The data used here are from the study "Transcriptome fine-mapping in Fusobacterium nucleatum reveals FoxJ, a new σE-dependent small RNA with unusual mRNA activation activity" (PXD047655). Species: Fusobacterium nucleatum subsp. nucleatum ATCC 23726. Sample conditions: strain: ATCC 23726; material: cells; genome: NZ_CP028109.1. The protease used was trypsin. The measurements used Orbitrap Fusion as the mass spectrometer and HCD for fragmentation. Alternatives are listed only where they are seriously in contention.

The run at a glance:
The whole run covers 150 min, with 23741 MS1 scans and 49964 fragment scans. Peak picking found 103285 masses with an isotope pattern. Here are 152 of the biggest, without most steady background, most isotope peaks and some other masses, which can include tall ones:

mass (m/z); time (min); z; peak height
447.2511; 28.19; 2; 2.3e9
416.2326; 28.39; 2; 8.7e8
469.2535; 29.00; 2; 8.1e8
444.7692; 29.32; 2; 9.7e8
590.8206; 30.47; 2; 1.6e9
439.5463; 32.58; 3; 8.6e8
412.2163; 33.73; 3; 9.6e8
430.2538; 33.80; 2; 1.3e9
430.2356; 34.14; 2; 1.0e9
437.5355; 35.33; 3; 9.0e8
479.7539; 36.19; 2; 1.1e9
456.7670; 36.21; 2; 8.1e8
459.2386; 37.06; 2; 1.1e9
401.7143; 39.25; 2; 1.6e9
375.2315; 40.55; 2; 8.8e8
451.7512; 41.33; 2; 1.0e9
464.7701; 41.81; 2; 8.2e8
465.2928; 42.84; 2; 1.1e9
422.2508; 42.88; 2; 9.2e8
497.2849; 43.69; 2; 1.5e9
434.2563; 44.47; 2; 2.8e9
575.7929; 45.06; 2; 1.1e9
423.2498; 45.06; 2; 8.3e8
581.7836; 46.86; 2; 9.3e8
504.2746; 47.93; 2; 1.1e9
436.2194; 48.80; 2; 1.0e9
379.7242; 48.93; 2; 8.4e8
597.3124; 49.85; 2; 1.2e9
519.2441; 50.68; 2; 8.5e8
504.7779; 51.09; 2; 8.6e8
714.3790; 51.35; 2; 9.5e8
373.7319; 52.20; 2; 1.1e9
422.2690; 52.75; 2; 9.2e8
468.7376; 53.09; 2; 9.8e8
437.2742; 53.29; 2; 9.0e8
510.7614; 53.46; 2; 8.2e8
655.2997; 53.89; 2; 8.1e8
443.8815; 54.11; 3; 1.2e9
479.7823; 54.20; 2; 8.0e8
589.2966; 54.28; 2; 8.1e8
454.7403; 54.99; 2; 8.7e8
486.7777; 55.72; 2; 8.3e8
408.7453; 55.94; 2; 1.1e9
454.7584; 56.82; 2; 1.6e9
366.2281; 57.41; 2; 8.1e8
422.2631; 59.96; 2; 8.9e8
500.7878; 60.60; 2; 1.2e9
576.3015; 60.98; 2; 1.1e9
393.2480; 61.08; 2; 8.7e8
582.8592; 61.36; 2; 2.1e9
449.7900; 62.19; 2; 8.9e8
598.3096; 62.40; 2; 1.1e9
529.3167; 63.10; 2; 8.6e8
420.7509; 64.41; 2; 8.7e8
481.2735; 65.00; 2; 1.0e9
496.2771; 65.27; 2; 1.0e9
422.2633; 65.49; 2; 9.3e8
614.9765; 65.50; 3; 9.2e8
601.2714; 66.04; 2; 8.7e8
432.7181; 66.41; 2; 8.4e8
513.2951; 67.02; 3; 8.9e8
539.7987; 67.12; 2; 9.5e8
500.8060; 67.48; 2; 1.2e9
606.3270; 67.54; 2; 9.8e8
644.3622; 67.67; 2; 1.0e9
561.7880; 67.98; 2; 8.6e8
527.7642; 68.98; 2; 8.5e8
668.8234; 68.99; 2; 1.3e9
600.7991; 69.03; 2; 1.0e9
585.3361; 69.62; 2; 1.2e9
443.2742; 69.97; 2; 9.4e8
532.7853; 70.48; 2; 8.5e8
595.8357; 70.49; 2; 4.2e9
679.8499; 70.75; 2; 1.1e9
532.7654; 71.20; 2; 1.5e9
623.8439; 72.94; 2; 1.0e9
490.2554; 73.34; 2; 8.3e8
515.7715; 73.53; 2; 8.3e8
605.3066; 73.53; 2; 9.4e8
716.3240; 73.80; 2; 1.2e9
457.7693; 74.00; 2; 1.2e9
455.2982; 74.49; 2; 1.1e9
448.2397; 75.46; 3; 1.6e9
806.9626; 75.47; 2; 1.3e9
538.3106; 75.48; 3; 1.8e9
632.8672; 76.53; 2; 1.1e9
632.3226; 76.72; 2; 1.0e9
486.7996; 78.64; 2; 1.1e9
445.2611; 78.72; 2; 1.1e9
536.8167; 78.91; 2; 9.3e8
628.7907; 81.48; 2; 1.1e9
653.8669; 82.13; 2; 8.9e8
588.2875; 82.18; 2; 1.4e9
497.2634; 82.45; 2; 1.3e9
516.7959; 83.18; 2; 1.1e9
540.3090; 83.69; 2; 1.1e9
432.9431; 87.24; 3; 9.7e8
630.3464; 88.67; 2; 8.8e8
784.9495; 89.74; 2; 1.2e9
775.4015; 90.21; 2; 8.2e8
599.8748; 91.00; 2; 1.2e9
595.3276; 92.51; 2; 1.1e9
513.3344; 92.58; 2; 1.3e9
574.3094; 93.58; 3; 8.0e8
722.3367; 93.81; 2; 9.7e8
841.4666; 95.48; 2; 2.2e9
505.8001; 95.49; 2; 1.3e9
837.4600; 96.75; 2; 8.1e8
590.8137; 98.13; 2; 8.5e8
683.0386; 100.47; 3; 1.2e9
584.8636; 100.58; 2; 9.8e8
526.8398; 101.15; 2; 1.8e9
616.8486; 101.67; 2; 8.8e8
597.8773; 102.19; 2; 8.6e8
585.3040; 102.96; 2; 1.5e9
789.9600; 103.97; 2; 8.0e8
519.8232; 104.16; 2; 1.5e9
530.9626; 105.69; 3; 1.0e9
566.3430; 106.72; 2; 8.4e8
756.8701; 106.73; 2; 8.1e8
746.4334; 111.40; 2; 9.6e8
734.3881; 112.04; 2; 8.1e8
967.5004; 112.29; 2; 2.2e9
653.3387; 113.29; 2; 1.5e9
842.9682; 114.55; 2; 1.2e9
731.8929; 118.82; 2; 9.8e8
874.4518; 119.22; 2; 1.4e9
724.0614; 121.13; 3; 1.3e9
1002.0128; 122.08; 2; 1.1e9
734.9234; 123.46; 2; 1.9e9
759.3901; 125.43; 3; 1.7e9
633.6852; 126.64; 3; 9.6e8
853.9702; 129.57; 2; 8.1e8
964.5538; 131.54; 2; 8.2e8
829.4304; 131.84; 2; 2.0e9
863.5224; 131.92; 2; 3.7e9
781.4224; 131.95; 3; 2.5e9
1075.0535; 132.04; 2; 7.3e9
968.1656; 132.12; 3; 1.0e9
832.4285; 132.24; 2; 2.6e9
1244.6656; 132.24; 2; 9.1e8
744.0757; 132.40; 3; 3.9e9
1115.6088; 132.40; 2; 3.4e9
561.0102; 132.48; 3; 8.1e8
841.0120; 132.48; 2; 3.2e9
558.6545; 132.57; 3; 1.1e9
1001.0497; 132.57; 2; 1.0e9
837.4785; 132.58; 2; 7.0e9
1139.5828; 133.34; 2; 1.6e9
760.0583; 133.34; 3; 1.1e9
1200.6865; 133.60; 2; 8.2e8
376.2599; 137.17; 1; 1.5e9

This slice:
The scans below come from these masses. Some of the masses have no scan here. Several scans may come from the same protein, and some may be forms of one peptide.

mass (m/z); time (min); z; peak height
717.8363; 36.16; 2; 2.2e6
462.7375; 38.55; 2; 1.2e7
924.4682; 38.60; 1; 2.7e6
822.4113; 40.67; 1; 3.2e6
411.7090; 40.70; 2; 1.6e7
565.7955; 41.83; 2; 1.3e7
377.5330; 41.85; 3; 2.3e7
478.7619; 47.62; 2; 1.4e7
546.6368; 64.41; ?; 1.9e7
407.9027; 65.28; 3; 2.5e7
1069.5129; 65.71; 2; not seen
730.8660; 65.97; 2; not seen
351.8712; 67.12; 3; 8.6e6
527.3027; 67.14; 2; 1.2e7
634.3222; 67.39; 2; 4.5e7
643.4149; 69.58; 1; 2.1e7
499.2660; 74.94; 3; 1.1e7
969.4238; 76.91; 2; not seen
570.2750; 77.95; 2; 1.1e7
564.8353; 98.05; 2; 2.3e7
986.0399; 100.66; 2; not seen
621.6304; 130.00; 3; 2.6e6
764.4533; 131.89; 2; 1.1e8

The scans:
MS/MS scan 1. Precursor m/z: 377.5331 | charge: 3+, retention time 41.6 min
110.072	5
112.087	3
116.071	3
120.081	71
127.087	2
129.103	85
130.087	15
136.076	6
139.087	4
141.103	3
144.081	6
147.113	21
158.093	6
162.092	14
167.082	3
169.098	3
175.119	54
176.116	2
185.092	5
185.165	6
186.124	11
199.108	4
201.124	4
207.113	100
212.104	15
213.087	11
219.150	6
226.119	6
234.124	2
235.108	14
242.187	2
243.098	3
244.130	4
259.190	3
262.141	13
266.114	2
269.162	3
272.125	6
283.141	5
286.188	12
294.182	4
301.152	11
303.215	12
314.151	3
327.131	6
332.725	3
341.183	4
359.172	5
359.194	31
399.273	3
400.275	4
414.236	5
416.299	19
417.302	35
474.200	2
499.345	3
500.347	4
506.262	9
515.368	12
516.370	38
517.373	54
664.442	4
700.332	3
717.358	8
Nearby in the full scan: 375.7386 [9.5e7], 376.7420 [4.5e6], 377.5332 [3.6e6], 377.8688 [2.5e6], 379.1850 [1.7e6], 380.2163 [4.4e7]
Match: IGKDPNFPDK - confident, 99%
From: CRISPR-associated regulatory protein, DevR family (cst2, D5RD29)
Fragment ions: 120.081 imm(F), 129.103 y1-H2O, 130.087 y1-NH3, 141.103 b3-H2O++, 147.113 y1, 199.108 b4-NH3++, 244.130 y2-H2O, 262.141 y2, 301.152 internal GKD, 327.131 internal DPN, 341.183 y3-H2O, 359.172 internal PNF, 359.194 y3, 414.236 b4, 474.200 internal DPNF, 506.262 y4, 700.332 y6-NH3, 717.358 y6

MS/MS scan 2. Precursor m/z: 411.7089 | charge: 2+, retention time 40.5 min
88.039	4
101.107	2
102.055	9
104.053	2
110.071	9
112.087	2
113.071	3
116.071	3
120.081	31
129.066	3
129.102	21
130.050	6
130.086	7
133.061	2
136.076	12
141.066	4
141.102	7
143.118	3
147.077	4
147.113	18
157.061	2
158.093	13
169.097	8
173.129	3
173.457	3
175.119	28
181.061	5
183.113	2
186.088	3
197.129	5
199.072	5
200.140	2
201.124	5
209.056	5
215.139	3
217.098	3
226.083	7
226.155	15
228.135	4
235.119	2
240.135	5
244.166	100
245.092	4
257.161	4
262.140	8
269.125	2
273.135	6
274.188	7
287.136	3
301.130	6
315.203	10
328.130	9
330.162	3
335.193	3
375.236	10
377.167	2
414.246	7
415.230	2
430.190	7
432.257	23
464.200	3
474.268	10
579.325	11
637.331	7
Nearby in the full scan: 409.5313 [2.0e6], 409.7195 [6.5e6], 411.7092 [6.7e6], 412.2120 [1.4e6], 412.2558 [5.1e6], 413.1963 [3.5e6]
Match: ENFGTVR - confident, 99%
From: RelA/SpoT domain protein (HMPREF0397_1601, D5REG6)
Fragment ions: 102.055 a1, 112.087 imm(R-NH3), 120.081 imm(F), 158.093 y1-NH3, 175.119 y1, 226.083 b2-H2O, 257.161 y2-NH3, 274.188 y2, 375.236 y3, 414.246 y4-H2O, 415.230 y4-NH3, 432.257 y4, 579.325 y5

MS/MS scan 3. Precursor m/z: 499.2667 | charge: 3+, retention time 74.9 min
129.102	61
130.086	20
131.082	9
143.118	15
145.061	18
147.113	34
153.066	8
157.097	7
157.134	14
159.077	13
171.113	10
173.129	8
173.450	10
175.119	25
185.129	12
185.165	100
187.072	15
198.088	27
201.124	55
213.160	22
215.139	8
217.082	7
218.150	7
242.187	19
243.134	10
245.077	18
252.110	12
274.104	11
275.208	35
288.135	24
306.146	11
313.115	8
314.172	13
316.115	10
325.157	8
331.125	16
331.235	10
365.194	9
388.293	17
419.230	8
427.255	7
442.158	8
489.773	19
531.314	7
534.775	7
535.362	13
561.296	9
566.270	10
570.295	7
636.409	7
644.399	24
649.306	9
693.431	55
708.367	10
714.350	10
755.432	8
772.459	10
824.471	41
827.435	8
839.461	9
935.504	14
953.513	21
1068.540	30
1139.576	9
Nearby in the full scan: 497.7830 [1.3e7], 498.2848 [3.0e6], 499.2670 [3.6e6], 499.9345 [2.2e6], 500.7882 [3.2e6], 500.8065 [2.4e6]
Match: IVGSADEMGTFLKK - confident, 99%
From: RelA/SpoT domain protein (HMPREF0397_1601, D5REG6)
Fragment ions: 129.102 y1-H2O, 130.086 y1-NH3, 131.082 internal SA-CO, 145.061 internal GS, 147.113 y1, 157.097 internal VG, 159.077 internal SA, 185.165 a2, 187.072 internal AD, 213.160 b2, 217.082 internal DE-CO, 242.187 a3, 245.077 internal DE, 274.104 internal SAD, 275.208 y2, 288.135 internal GTF-H2O, 306.146 internal GTF, 316.115 internal ADE, 331.125 internal GSAD, 388.293 y3, 419.230 internal GTFL, 534.775 y9++, 535.362 y4, 570.295 y10++, 636.409 y5, 693.431 y6, 824.471 y7, 935.504 y8-H2O, 953.513 y8, 1068.540 y9, 1139.576 y10

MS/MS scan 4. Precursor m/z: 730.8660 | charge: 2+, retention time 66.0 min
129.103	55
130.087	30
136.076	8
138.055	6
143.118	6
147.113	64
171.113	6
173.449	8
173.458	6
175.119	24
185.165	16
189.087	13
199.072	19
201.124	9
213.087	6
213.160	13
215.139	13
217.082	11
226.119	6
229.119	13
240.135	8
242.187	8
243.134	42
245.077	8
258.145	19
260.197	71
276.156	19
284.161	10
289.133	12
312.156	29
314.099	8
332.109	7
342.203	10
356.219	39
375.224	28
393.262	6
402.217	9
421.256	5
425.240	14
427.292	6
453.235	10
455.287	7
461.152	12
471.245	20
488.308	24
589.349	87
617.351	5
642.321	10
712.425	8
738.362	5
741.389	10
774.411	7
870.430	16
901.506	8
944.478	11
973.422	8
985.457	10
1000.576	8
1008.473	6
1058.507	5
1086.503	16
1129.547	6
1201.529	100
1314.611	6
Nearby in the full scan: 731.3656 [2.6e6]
Match: DTDEVQRELDIK - confident, 99%
From: RelA/SpoT domain protein (HMPREF0397_1601, D5REG6)
Fragment ions: 129.103 y1-H2O, 130.087 y1-NH3, 147.113 y1, 189.087 a2, 199.072 b2-H2O, 217.082 b2, 242.187 y2-H2O, 260.197 y2, 314.099 b3-H2O, 332.109 b3, 342.203 internal LDI, 375.224 y3, 461.152 b4, 471.245 internal ELDI, 488.308 y4, 617.351 y5, 901.506 y7, 973.422 b8, 1000.576 y8, 1058.507 a9, 1086.503 b9, 1201.529 b10, 1314.611 b11

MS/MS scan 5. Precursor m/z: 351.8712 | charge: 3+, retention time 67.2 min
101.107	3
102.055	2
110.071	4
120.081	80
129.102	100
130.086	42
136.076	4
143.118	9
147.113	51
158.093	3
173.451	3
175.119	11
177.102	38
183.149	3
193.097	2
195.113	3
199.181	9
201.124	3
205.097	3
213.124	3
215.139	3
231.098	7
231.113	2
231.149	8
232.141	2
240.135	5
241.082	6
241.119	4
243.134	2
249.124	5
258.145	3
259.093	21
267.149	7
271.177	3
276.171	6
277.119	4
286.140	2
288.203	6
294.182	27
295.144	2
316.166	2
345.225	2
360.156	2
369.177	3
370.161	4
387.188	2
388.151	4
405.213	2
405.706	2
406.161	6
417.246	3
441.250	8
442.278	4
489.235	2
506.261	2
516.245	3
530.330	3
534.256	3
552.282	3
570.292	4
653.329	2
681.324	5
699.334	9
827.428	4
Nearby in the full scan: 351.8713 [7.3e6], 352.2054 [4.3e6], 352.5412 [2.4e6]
Match: LIKEEFFK - confident, 99%
From: RelA/SpoT domain protein (HMPREF0397_1601, D5REG6)
Fragment ions: 101.107 imm(K), 102.055 imm(E), 120.081 imm(F), 129.102 y1-H2O, 130.086 y1-NH3, 147.113 y1, 199.181 a2, 231.098 internal EE-CO, 240.135 internal KE-H2O, 241.082 internal EE-H2O, 249.124 internal EF-CO, 258.145 internal KE, 259.093 internal EE, 267.149 internal FF-CO, 276.171 y2-H2O, 277.119 internal EF, 294.182 y2, 295.144 internal FF, 369.177 internal KEE-H2O, 387.188 internal KEE, 388.151 internal EEF-H2O, 405.213 y6-H2O++, 405.706 y6-NH3++, 406.161 internal EEF, 441.250 y3, 534.256 internal KEEF, 552.282 y4-H2O, 570.292 y4, 681.324 y5-H2O, 699.334 y5, 827.428 y6

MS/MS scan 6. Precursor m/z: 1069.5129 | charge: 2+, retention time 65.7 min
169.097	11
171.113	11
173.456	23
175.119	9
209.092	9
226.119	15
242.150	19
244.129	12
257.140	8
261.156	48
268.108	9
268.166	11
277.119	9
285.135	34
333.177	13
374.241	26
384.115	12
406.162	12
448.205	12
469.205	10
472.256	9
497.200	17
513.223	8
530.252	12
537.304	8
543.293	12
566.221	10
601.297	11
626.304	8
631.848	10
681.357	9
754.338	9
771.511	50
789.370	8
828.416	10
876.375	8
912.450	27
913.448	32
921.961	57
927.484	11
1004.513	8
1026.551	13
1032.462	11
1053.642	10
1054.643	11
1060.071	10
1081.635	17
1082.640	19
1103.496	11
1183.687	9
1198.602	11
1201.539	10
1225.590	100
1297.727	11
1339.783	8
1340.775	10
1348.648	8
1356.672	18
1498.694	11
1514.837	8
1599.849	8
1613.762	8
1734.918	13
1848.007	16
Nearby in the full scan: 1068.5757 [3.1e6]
Match: FHNNLYLATNYANTHTDK via the M+1 peak - likely, 80% / other - unlikely, 20%
From: CRISPR-associated regulatory protein, DevR family (cst2, D5RD29), if the peptide is right
Fragment ions: 244.129 y2-H2O, 257.140 a2, 285.135 b2, 513.223 b4, 601.297 y5, 626.304 b5, 789.370 b6, 1348.648 y12

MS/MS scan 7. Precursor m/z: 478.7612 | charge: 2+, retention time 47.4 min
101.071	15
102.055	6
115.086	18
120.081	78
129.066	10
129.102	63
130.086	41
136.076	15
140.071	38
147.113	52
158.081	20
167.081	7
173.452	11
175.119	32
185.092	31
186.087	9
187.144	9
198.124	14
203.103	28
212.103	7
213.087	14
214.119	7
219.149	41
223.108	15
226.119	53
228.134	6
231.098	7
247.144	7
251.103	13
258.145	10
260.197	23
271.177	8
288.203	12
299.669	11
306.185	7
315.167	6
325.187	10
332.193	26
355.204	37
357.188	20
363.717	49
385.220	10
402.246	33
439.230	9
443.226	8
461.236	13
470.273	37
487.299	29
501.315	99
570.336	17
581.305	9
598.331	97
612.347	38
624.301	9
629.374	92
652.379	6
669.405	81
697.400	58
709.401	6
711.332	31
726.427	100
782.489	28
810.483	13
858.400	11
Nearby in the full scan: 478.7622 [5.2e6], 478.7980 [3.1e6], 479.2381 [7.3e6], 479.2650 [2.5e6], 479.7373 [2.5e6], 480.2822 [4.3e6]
Match: ETPQVNIR - confident, 99%
From: RelA/SpoT domain protein (HMPREF0397_1601, D5REG6)
Fragment ions: 101.071 imm(Q), 102.055 a1, 175.119 y1, 203.103 a2, 213.087 b2-H2O, 231.098 b2, 271.177 y2-NH3, 288.203 y2, 325.187 internal PQV, 355.204 y6-NH3++, 363.717 y6++, 385.220 y3-NH3, 402.246 y3, 439.230 internal PQVN, 501.315 y4, 612.347 y5-NH3, 629.374 y5, 709.401 y6-NH3, 726.427 y6

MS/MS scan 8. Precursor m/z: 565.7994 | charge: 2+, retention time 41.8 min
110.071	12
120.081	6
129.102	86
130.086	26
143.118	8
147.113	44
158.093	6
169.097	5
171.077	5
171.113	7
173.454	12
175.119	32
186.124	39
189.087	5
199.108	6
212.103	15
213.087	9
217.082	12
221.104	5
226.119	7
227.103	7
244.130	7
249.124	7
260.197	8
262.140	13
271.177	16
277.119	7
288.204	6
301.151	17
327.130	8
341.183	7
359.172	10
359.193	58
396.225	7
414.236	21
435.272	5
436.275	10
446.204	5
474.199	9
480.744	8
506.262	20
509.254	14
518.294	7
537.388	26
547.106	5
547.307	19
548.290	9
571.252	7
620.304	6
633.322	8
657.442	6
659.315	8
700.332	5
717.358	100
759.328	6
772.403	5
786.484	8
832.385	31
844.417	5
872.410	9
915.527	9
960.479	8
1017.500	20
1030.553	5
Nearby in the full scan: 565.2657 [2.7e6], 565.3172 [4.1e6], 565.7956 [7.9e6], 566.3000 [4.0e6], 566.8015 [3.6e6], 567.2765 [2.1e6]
The same neutral mass as scan 1, in a different charge state and at about the same time. The peaks in common include scan 1's b4, y1, y2, y3, y4 and y6.
Match: IGKDPNFPDK - probable, 90%
From: CRISPR-associated regulatory protein, DevR family (cst2, D5RD29)
Fragment ions: 120.081 imm(F), 129.102 y1-H2O, 130.086 y1-NH3, 143.118 a2, 147.113 y1, 171.113 b2, 186.124 internal GK, 212.103 internal PN, 213.087 internal DP, 244.130 y2-H2O, 262.140 y2, 301.151 internal GKD, 327.130 internal DPN, 341.183 y3-H2O, 359.172 internal PNF, 359.193 y3, 396.225 b4-H2O, 414.236 b4, 474.199 internal DPNF, 480.744 y8++, 506.262 y4, 509.254 y9++, 571.252 internal PNFPD, 620.304 y5, 700.332 y6-NH3, 717.358 y6, 772.403 b7, 832.385 y7, 960.479 y8, 1017.500 y9

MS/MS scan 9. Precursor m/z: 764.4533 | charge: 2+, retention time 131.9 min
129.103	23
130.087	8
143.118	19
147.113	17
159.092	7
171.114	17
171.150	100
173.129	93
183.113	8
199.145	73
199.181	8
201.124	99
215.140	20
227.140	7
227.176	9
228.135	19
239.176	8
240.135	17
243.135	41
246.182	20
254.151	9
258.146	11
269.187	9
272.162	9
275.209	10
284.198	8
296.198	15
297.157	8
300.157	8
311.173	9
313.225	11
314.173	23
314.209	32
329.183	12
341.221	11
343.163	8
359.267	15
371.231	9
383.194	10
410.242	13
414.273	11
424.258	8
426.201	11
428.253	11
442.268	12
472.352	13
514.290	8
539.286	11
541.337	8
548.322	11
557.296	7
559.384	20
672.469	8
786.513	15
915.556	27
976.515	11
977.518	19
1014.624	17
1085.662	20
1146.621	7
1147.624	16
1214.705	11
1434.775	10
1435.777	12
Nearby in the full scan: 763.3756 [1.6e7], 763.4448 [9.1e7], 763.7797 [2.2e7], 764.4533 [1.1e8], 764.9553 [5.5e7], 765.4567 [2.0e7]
Match: SLLEAVENLSLIVK - confident, 99%
From: CRISPR-associated regulatory protein, DevR family (cst2, D5RD29)
Fragment ions: 129.103 y1-H2O, 130.087 y1-NH3, 147.113 y1, 173.129 a2, 183.113 b2-H2O, 201.124 b2, 246.182 y2, 296.198 b3-H2O, 300.157 internal EAV, 314.173 internal LEA, 314.209 b3, 343.163 internal VEN, 359.267 y3, 428.253 internal NLSL, 472.352 y4, 514.290 b5, 559.384 y5, 672.469 y6, 786.513 y7, 915.556 y8, 1014.624 y9, 1085.662 y10, 1214.705 y11

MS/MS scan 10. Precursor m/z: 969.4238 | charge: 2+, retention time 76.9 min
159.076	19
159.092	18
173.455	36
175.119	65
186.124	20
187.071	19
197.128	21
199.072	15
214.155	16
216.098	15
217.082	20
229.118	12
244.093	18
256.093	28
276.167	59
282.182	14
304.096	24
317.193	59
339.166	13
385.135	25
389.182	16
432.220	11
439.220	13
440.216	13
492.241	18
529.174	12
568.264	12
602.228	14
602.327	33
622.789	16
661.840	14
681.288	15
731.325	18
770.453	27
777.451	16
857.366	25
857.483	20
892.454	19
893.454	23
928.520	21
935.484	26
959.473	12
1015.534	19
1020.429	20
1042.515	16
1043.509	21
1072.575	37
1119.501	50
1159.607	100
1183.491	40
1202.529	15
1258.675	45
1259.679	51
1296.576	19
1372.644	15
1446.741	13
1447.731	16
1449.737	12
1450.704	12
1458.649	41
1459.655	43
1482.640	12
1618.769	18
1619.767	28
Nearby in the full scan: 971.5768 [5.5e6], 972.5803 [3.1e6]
Match: DASEVGLM[Oxidation]PYQYEYEK - probable, 90%
From: CRISPR-associated regulatory protein, DevR family (cst2, D5RD29)
Fragment ions: 159.076 a2, 187.071 b2, 256.093 b3-H2O, 385.135 b4-H2O, 439.220 y3, 568.264 y4, 731.325 y5, 1119.501 y8, 1372.644 y11-CH4SO
Looks chimeric with: QLNTGEIYYSYDTDTR (2+, m/z 969.94): 175.119 y1, 276.167 y2, 492.241 y4, 857.366 y7, 1020.429 y8, 1183.491 y9, 1296.576 y10, 1482.640 y12

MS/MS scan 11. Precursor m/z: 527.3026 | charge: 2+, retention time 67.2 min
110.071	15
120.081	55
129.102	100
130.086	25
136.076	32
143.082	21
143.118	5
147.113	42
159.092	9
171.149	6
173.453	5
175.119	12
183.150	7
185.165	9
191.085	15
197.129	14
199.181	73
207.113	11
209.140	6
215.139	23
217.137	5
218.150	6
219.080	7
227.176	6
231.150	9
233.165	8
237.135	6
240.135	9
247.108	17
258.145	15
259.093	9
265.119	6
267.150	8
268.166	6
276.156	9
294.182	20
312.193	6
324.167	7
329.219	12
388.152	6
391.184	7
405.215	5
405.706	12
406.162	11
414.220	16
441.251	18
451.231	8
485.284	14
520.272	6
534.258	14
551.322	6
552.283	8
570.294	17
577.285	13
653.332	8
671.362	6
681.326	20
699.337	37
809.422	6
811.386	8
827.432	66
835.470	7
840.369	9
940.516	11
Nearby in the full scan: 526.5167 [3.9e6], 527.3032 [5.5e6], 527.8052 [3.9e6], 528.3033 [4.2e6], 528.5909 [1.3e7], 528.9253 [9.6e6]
The same neutral mass as scan 5, in a different charge state and at about the same time. Recurring here: that scan's y1, y2, y3, y4, y5 and y6.
Match: LIKEEFFK - confident, 99%
From: RelA/SpoT domain protein (HMPREF0397_1601, D5REG6)
Fragment ions: 120.081 imm(F), 129.102 y1-H2O, 130.086 y1-NH3, 147.113 y1, 199.181 a2, 227.176 b2, 240.135 internal KE-H2O, 258.145 internal KE, 259.093 internal EE, 294.182 y2, 388.152 internal EEF-H2O, 405.215 y6-H2O++, 405.706 y6-NH3++, 406.162 internal EEF, 414.220 y6++, 441.251 y3, 534.258 internal KEEF, 552.283 y4-H2O, 570.294 y4, 681.326 y5-H2O, 699.337 y5, 809.422 y6-H2O, 827.432 y6, 940.516 y7

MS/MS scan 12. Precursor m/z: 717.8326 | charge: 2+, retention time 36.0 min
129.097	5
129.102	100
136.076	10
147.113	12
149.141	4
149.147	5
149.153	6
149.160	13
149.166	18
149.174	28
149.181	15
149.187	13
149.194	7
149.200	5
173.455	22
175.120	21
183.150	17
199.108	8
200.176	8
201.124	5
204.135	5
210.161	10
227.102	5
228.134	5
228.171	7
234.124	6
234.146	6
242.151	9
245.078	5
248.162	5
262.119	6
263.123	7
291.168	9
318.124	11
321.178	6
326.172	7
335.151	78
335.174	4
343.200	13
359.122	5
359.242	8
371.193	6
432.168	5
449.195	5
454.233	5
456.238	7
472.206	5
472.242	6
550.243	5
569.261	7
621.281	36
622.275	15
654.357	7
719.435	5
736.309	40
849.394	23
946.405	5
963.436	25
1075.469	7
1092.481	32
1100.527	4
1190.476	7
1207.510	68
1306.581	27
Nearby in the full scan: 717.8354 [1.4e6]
Match: KVDENLN[Deamidated]ATNC[Carbamidomethyl]R - confident, 98%
From: CRISPR-associated regulatory protein, DevR family (cst2, D5RD29)
Fragment ions: 175.120 y1, 200.176 a2, 210.161 b2-H2O, 228.134 internal NL, 228.171 b2, 245.078 internal DE, 318.124 y2-NH3, 326.172 b3-NH3, 335.151 y2, 343.200 b3, 359.122 internal DEN, 432.168 y3-NH3, 449.195 y3, 454.233 b4-H2O, 472.206 internal DENL, 472.242 b4, 550.243 y4, 569.261 b5-NH3, 621.281 y5, 622.275 b11-NH3++, 736.309 y6, 849.394 y7, 946.405 y8-NH3, 963.436 y8, 1092.481 y9, 1100.527 b10, 1190.476 y10-NH3, 1207.510 y10, 1306.581 y11

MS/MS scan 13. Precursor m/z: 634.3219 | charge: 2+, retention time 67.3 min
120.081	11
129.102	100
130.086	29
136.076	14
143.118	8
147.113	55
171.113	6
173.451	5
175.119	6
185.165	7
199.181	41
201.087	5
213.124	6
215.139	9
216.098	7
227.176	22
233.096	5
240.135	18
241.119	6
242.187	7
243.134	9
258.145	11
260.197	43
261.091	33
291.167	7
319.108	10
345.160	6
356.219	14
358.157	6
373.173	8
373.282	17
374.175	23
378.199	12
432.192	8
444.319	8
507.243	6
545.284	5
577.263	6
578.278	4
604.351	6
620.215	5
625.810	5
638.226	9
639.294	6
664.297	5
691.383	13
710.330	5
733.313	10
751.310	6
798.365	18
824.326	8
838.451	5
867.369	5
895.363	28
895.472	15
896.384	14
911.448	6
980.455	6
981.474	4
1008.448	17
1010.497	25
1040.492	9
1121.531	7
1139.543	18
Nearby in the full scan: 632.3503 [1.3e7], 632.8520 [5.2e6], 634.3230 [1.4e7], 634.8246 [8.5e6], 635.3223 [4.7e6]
Match: KEDGFSC[Carbamidomethyl]ALLK - confident, 99%
From: CRISPR-associated regulatory protein, DevR family (cst2, D5RD29)
Fragment ions: 120.081 imm(F), 129.102 y1-H2O, 130.086 y1-NH3, 147.113 y1, 199.181 internal LL-CO, 227.176 internal LL, 240.135 b2-H2O, 241.119 b2-NH3, 242.187 y2-H2O, 258.145 b2, 260.197 y2, 319.108 internal SC[Carbamidomethyl]A, 345.160 internal C[Carbamidomethyl]AL, 373.173 b3, 373.282 y3, 432.192 internal SC[Carbamidomethyl]AL, 444.319 y4, 577.263 b5, 604.351 y5, 625.810 parent-NH3++, 664.297 b6, 691.383 y6, 824.326 b7, 838.451 y7, 867.369 a8, 895.363 b8, 895.472 y8, 980.455 a9, 1008.448 b9, 1010.497 y9, 1121.531 b10, 1139.543 y10

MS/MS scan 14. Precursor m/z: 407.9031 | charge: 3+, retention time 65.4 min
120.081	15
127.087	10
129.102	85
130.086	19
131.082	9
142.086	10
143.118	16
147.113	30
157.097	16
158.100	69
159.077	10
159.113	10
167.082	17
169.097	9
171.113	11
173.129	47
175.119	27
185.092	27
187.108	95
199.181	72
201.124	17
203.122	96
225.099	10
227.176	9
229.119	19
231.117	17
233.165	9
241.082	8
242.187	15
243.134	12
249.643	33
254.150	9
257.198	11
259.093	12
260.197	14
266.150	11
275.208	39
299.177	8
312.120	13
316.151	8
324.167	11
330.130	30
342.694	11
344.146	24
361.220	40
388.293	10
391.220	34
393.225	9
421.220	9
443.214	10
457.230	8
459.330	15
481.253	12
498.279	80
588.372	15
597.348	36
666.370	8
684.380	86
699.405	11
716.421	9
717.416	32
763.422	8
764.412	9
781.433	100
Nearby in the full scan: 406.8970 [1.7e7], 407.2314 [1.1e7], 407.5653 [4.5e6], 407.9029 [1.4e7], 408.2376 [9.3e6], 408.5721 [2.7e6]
Match: LIDVPSVHSVR - confident, 99%
From: RelA/SpoT domain protein (HMPREF0397_1601, D5REG6)
Fragment ions: 175.119 y1, 199.181 a2, 227.176 b2, 249.643 y4++, 299.177 y5++, 324.167 internal SVH, 342.694 y6++, 361.220 y3, 391.220 y7++, 421.220 internal PSVH, 481.253 y4-NH3, 498.279 y4, 597.348 y5, 666.370 y6-H2O, 684.380 y6, 763.422 y7-H2O, 764.412 y7-NH3, 781.433 y7
Looks chimeric with: MVASIEEAIKK (3+, m/z 406.90): 147.113 y1, 231.117 b2, 275.208 y2, 388.293 y3, 459.330 y4, 588.372 y5, 717.416 y6

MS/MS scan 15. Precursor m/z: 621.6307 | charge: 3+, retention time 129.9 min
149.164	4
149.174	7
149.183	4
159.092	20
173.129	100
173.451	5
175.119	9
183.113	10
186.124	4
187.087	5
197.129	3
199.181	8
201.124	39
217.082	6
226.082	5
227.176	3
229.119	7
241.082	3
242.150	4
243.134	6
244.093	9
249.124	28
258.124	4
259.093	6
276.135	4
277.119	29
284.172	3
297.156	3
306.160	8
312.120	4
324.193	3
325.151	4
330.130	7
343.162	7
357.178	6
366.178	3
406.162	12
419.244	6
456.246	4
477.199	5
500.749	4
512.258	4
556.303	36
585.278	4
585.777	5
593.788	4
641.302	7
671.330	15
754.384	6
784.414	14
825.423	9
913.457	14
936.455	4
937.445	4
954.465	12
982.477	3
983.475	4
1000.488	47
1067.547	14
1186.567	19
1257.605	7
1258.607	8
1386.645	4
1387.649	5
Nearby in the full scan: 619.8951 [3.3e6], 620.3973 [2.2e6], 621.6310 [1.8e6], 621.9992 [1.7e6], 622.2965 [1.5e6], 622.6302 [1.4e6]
Match: TVFEEAWSEIDHIMR - confident, 99%
From: RelA/SpoT domain protein (HMPREF0397_1601, D5REG6)
Fragment ions: 159.092 imm(W), 173.129 a2, 175.119 y1, 183.113 b2-H2O, 201.124 b2, 217.082 internal SE, 229.119 internal ID, 241.082 internal EE-H2O, 243.134 internal EI, 249.124 internal FE-CO, 258.124 internal AW, 259.093 internal EE, 277.119 internal FE, 306.160 y2, 312.120 internal EEA-H2O, 330.130 internal EEA, 366.178 internal IDH, 406.162 internal FEE, 419.244 y3, 477.199 internal FEEA, 500.749 y8++, 556.303 y4, 585.278 y9-NH3++, 585.777 y9-NH3++ isotope, 593.788 y9++, 671.330 y5, 784.414 y6, 913.457 y7, 982.477 y8-H2O, 1000.488 y8, 1186.567 y9, 1257.605 y10, 1258.607 y10 isotope, 1386.645 y11, 1387.649 y11 isotope

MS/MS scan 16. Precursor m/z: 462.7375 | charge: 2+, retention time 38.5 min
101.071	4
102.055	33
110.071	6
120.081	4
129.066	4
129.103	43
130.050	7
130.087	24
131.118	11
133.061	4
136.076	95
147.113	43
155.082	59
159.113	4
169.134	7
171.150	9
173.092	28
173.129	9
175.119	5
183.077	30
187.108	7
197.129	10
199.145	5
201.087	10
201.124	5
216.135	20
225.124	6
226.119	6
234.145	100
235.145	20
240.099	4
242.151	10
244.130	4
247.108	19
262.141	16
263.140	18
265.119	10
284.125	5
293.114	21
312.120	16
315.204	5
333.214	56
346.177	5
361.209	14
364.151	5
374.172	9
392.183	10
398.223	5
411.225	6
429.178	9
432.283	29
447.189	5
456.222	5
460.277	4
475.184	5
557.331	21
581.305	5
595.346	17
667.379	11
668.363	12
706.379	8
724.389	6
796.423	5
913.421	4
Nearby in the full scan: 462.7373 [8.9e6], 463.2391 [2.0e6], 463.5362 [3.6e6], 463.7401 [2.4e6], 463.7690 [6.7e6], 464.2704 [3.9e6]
Match: EAEYVVSK - confident, 99%
From: RelA/SpoT domain protein (HMPREF0397_1601, D5REG6)
Fragment ions: 102.055 a1, 129.103 y1-H2O, 130.087 y1-NH3, 136.076 imm(Y), 147.113 y1, 159.113 internal VS-CO, 171.150 internal VV-CO, 173.092 a2, 183.077 b2-H2O, 187.108 internal VS, 199.145 internal VV, 201.087 b2, 216.135 y2-H2O, 234.145 y2, 235.145 internal YV-CO, 263.140 internal YV, 265.119 internal EY-CO, 293.114 internal EY, 312.120 b3-H2O, 315.204 y3-H2O, 333.214 y3, 364.151 internal AEY, 374.172 internal EYV-H2O, 392.183 internal EYV, 432.283 y4, 475.184 b4-H2O, 595.346 y5, 706.379 y6-H2O, 724.389 y6

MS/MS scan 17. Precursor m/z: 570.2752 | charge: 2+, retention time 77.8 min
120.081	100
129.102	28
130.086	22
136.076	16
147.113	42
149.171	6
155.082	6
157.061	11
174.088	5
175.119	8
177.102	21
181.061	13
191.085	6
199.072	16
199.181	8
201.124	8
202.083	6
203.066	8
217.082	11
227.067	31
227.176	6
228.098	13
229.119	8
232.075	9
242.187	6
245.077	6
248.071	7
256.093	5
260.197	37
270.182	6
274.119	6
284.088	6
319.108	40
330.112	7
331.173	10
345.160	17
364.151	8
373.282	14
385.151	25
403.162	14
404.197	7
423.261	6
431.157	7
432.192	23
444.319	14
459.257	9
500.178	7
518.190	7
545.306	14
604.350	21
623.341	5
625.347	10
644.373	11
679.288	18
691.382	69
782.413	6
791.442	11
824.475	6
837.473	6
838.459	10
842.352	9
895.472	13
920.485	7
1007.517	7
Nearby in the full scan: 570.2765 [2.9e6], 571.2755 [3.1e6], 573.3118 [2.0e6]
Relative to scan 13, the neutral mass is about 128.09 Da lighter. Shared peaks include scan 13's y1, y2, y3, y4, y5, y6 and y8. Shifted by that mass: scan 13's b3 to 245.077 (b2 here).
Match: EDGFSC[Carbamidomethyl]ALLK - confident, 99%
From: CRISPR-associated regulatory protein, DevR family (cst2, D5RD29)
Fragment ions: 120.081 imm(F), 129.102 y1-H2O, 130.086 y1-NH3, 147.113 y1, 199.181 internal LL-CO, 217.082 a2, 227.067 b2-H2O, 227.176 internal LL, 232.075 internal C[Carbamidomethyl]A, 242.187 y2-H2O, 245.077 b2, 248.071 internal SC[Carbamidomethyl], 260.197 y2, 284.088 b3-H2O, 319.108 internal SC[Carbamidomethyl]A, 345.160 internal C[Carbamidomethyl]AL, 373.282 y3, 431.157 b4-H2O, 432.192 internal SC[Carbamidomethyl]AL, 444.319 y4, 518.190 b5-H2O, 604.350 y5, 691.382 y6, 895.472 y8

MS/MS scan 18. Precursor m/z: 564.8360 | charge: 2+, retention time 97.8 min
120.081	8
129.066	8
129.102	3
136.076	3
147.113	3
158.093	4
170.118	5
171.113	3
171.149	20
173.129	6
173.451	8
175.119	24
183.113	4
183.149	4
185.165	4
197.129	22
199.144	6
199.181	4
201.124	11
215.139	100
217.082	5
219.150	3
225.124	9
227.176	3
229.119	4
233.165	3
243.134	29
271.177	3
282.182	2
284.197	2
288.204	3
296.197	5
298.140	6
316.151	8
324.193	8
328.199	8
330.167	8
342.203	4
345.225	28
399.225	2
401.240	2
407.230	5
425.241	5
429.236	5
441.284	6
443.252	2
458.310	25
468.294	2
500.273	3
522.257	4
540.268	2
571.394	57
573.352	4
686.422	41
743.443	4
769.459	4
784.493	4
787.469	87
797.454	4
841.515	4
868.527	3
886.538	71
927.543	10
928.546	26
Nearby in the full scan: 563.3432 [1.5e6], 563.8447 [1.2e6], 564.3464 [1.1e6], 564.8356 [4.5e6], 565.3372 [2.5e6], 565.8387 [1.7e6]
Match: EIVTDLIGIR - confident, 99%
From: RelA/SpoT domain protein (HMPREF0397_1601, D5REG6)
Fragment ions: 158.093 y1-NH3, 171.113 internal IG, 173.129 internal VT-CO, 175.119 y1, 183.113 internal VT-H2O, 199.181 internal LI-CO, 201.124 internal VT, 215.139 a2, 217.082 internal TD, 225.124 b2-H2O, 227.176 internal LI, 229.119 internal DL, 243.134 b2, 271.177 y2-NH3, 284.197 internal LIG, 288.204 y2, 298.140 internal VTD-H2O, 316.151 internal VTD, 324.193 b3-H2O, 328.199 y3-NH3, 330.167 internal TDL, 342.203 b3, 345.225 y3, 399.225 internal DLIG, 425.241 b4-H2O, 429.236 internal IVTD, 441.284 y4-NH3, 443.252 b4, 458.310 y4, 540.268 b5-H2O, 571.394 y5, 686.422 y6, 769.459 y7-H2O, 787.469 y7, 868.527 y8-H2O, 886.538 y8

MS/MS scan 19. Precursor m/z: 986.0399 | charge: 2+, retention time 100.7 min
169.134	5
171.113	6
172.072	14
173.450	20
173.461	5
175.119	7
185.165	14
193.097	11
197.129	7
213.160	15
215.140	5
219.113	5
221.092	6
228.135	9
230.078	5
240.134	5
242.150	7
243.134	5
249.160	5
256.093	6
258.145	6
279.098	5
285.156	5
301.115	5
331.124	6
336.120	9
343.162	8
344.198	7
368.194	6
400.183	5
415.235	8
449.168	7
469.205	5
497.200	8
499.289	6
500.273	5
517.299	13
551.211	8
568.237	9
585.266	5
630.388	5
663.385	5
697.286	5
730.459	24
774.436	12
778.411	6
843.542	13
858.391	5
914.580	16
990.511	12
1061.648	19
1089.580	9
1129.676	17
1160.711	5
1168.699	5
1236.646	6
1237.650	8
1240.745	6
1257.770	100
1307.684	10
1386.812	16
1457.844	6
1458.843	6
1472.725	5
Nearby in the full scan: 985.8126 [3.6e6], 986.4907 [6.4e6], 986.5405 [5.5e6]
Match: GNLDNAEPVFAIGGLSLRK - confident, 99%
From: CRISPR-associated regulatory protein, DevR family (cst2, D5RD29)
Fragment ions: 169.134 internal PV-CO, 171.113 internal IG, 172.072 b2, 197.129 internal PV, 219.113 internal FA, 228.135 internal NL, 230.078 internal DN, 240.134 internal GLS-H2O, 242.150 internal AIG, 258.145 internal GLS, 285.156 b3, 301.115 internal DNA, 343.162 internal NLD, 344.198 internal PVF, 400.183 b4, 415.235 internal PVFA, 497.200 b5-NH3, 568.237 b6-NH3, 585.266 b6, 697.286 b7-NH3, 730.459 y7, 843.542 y8, 914.580 y9, 1061.648 y10, 1160.711 y11, 1240.745 y12-NH3, 1257.770 y12, 1386.812 y13, 1457.844 y14, 1458.843 y14 isotope
Looks chimeric with: GYDSAGIAFVTDSGIQIEK (2+, m/z 985.99): 221.092 b2, 336.120 b3, 517.299 y4, 551.211 b6, 774.436 y7, 990.511 y9, 1089.580 y10, 1236.646 y11, 1307.684 y12

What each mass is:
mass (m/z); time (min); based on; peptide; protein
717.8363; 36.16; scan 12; KVDENLN[Deamidated]ATNC[Carbamidomethyl]R; cst2
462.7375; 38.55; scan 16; EAEYVVSK; RelA/SpoT domain protein (D5REG6)
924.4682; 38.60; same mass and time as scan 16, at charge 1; EAEYVVSK; RelA/SpoT domain protein (D5REG6)
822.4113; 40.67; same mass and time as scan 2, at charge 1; ENFGTVR; RelA/SpoT domain protein (D5REG6)
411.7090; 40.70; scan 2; ENFGTVR; RelA/SpoT domain protein (D5REG6)
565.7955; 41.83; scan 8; IGKDPNFPDK; cst2
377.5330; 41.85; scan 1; IGKDPNFPDK; cst2
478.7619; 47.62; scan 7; ETPQVNIR; RelA/SpoT domain protein (D5REG6)
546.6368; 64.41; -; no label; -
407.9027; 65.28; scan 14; LIDVPSVHSVR; RelA/SpoT domain protein (D5REG6)
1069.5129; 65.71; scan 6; FHNNLYLATNYANTHTDK via the M+1 peak (uncertain); cst2, if the peptide is right
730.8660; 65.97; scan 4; DTDEVQRELDIK; RelA/SpoT domain protein (D5REG6)
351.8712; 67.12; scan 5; LIKEEFFK; RelA/SpoT domain protein (D5REG6)
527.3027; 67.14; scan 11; LIKEEFFK; RelA/SpoT domain protein (D5REG6)
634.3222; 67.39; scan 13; KEDGFSC[Carbamidomethyl]ALLK; cst2
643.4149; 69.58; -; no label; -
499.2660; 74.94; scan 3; IVGSADEMGTFLKK; RelA/SpoT domain protein (D5REG6)
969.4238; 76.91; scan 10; DASEVGLM[Oxidation]PYQYEYEK; cst2
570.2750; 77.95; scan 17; EDGFSC[Carbamidomethyl]ALLK; cst2
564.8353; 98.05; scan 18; EIVTDLIGIR; RelA/SpoT domain protein (D5REG6)
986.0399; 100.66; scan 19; GNLDNAEPVFAIGGLSLRK; cst2
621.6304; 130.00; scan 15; TVFEEAWSEIDHIMR; RelA/SpoT domain protein (D5REG6)
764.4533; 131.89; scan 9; SLLEAVENLSLIVK; cst2

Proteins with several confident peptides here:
- Scans 1, 8, 9, 10, 12, 13, 17 and 19: 7 peptides of CRISPR-associated regulatory protein, DevR family (cst2, D5RD29). These scans cover residues 71-82, 146-161, 175-184, 197-229 and 254-264 of its 300 residues. Scan 6 may belong here too.
- Scans 2, 3, 4, 5, 7, 11, 14, 15, 16 and 18: 9 peptides of RelA/SpoT domain protein (HMPREF0397_1601, D5REG6). These scans cover residues 4-11, 47-65, 97-106, 130-137, 189-203, 223-236 and 239-257 of its 259 residues.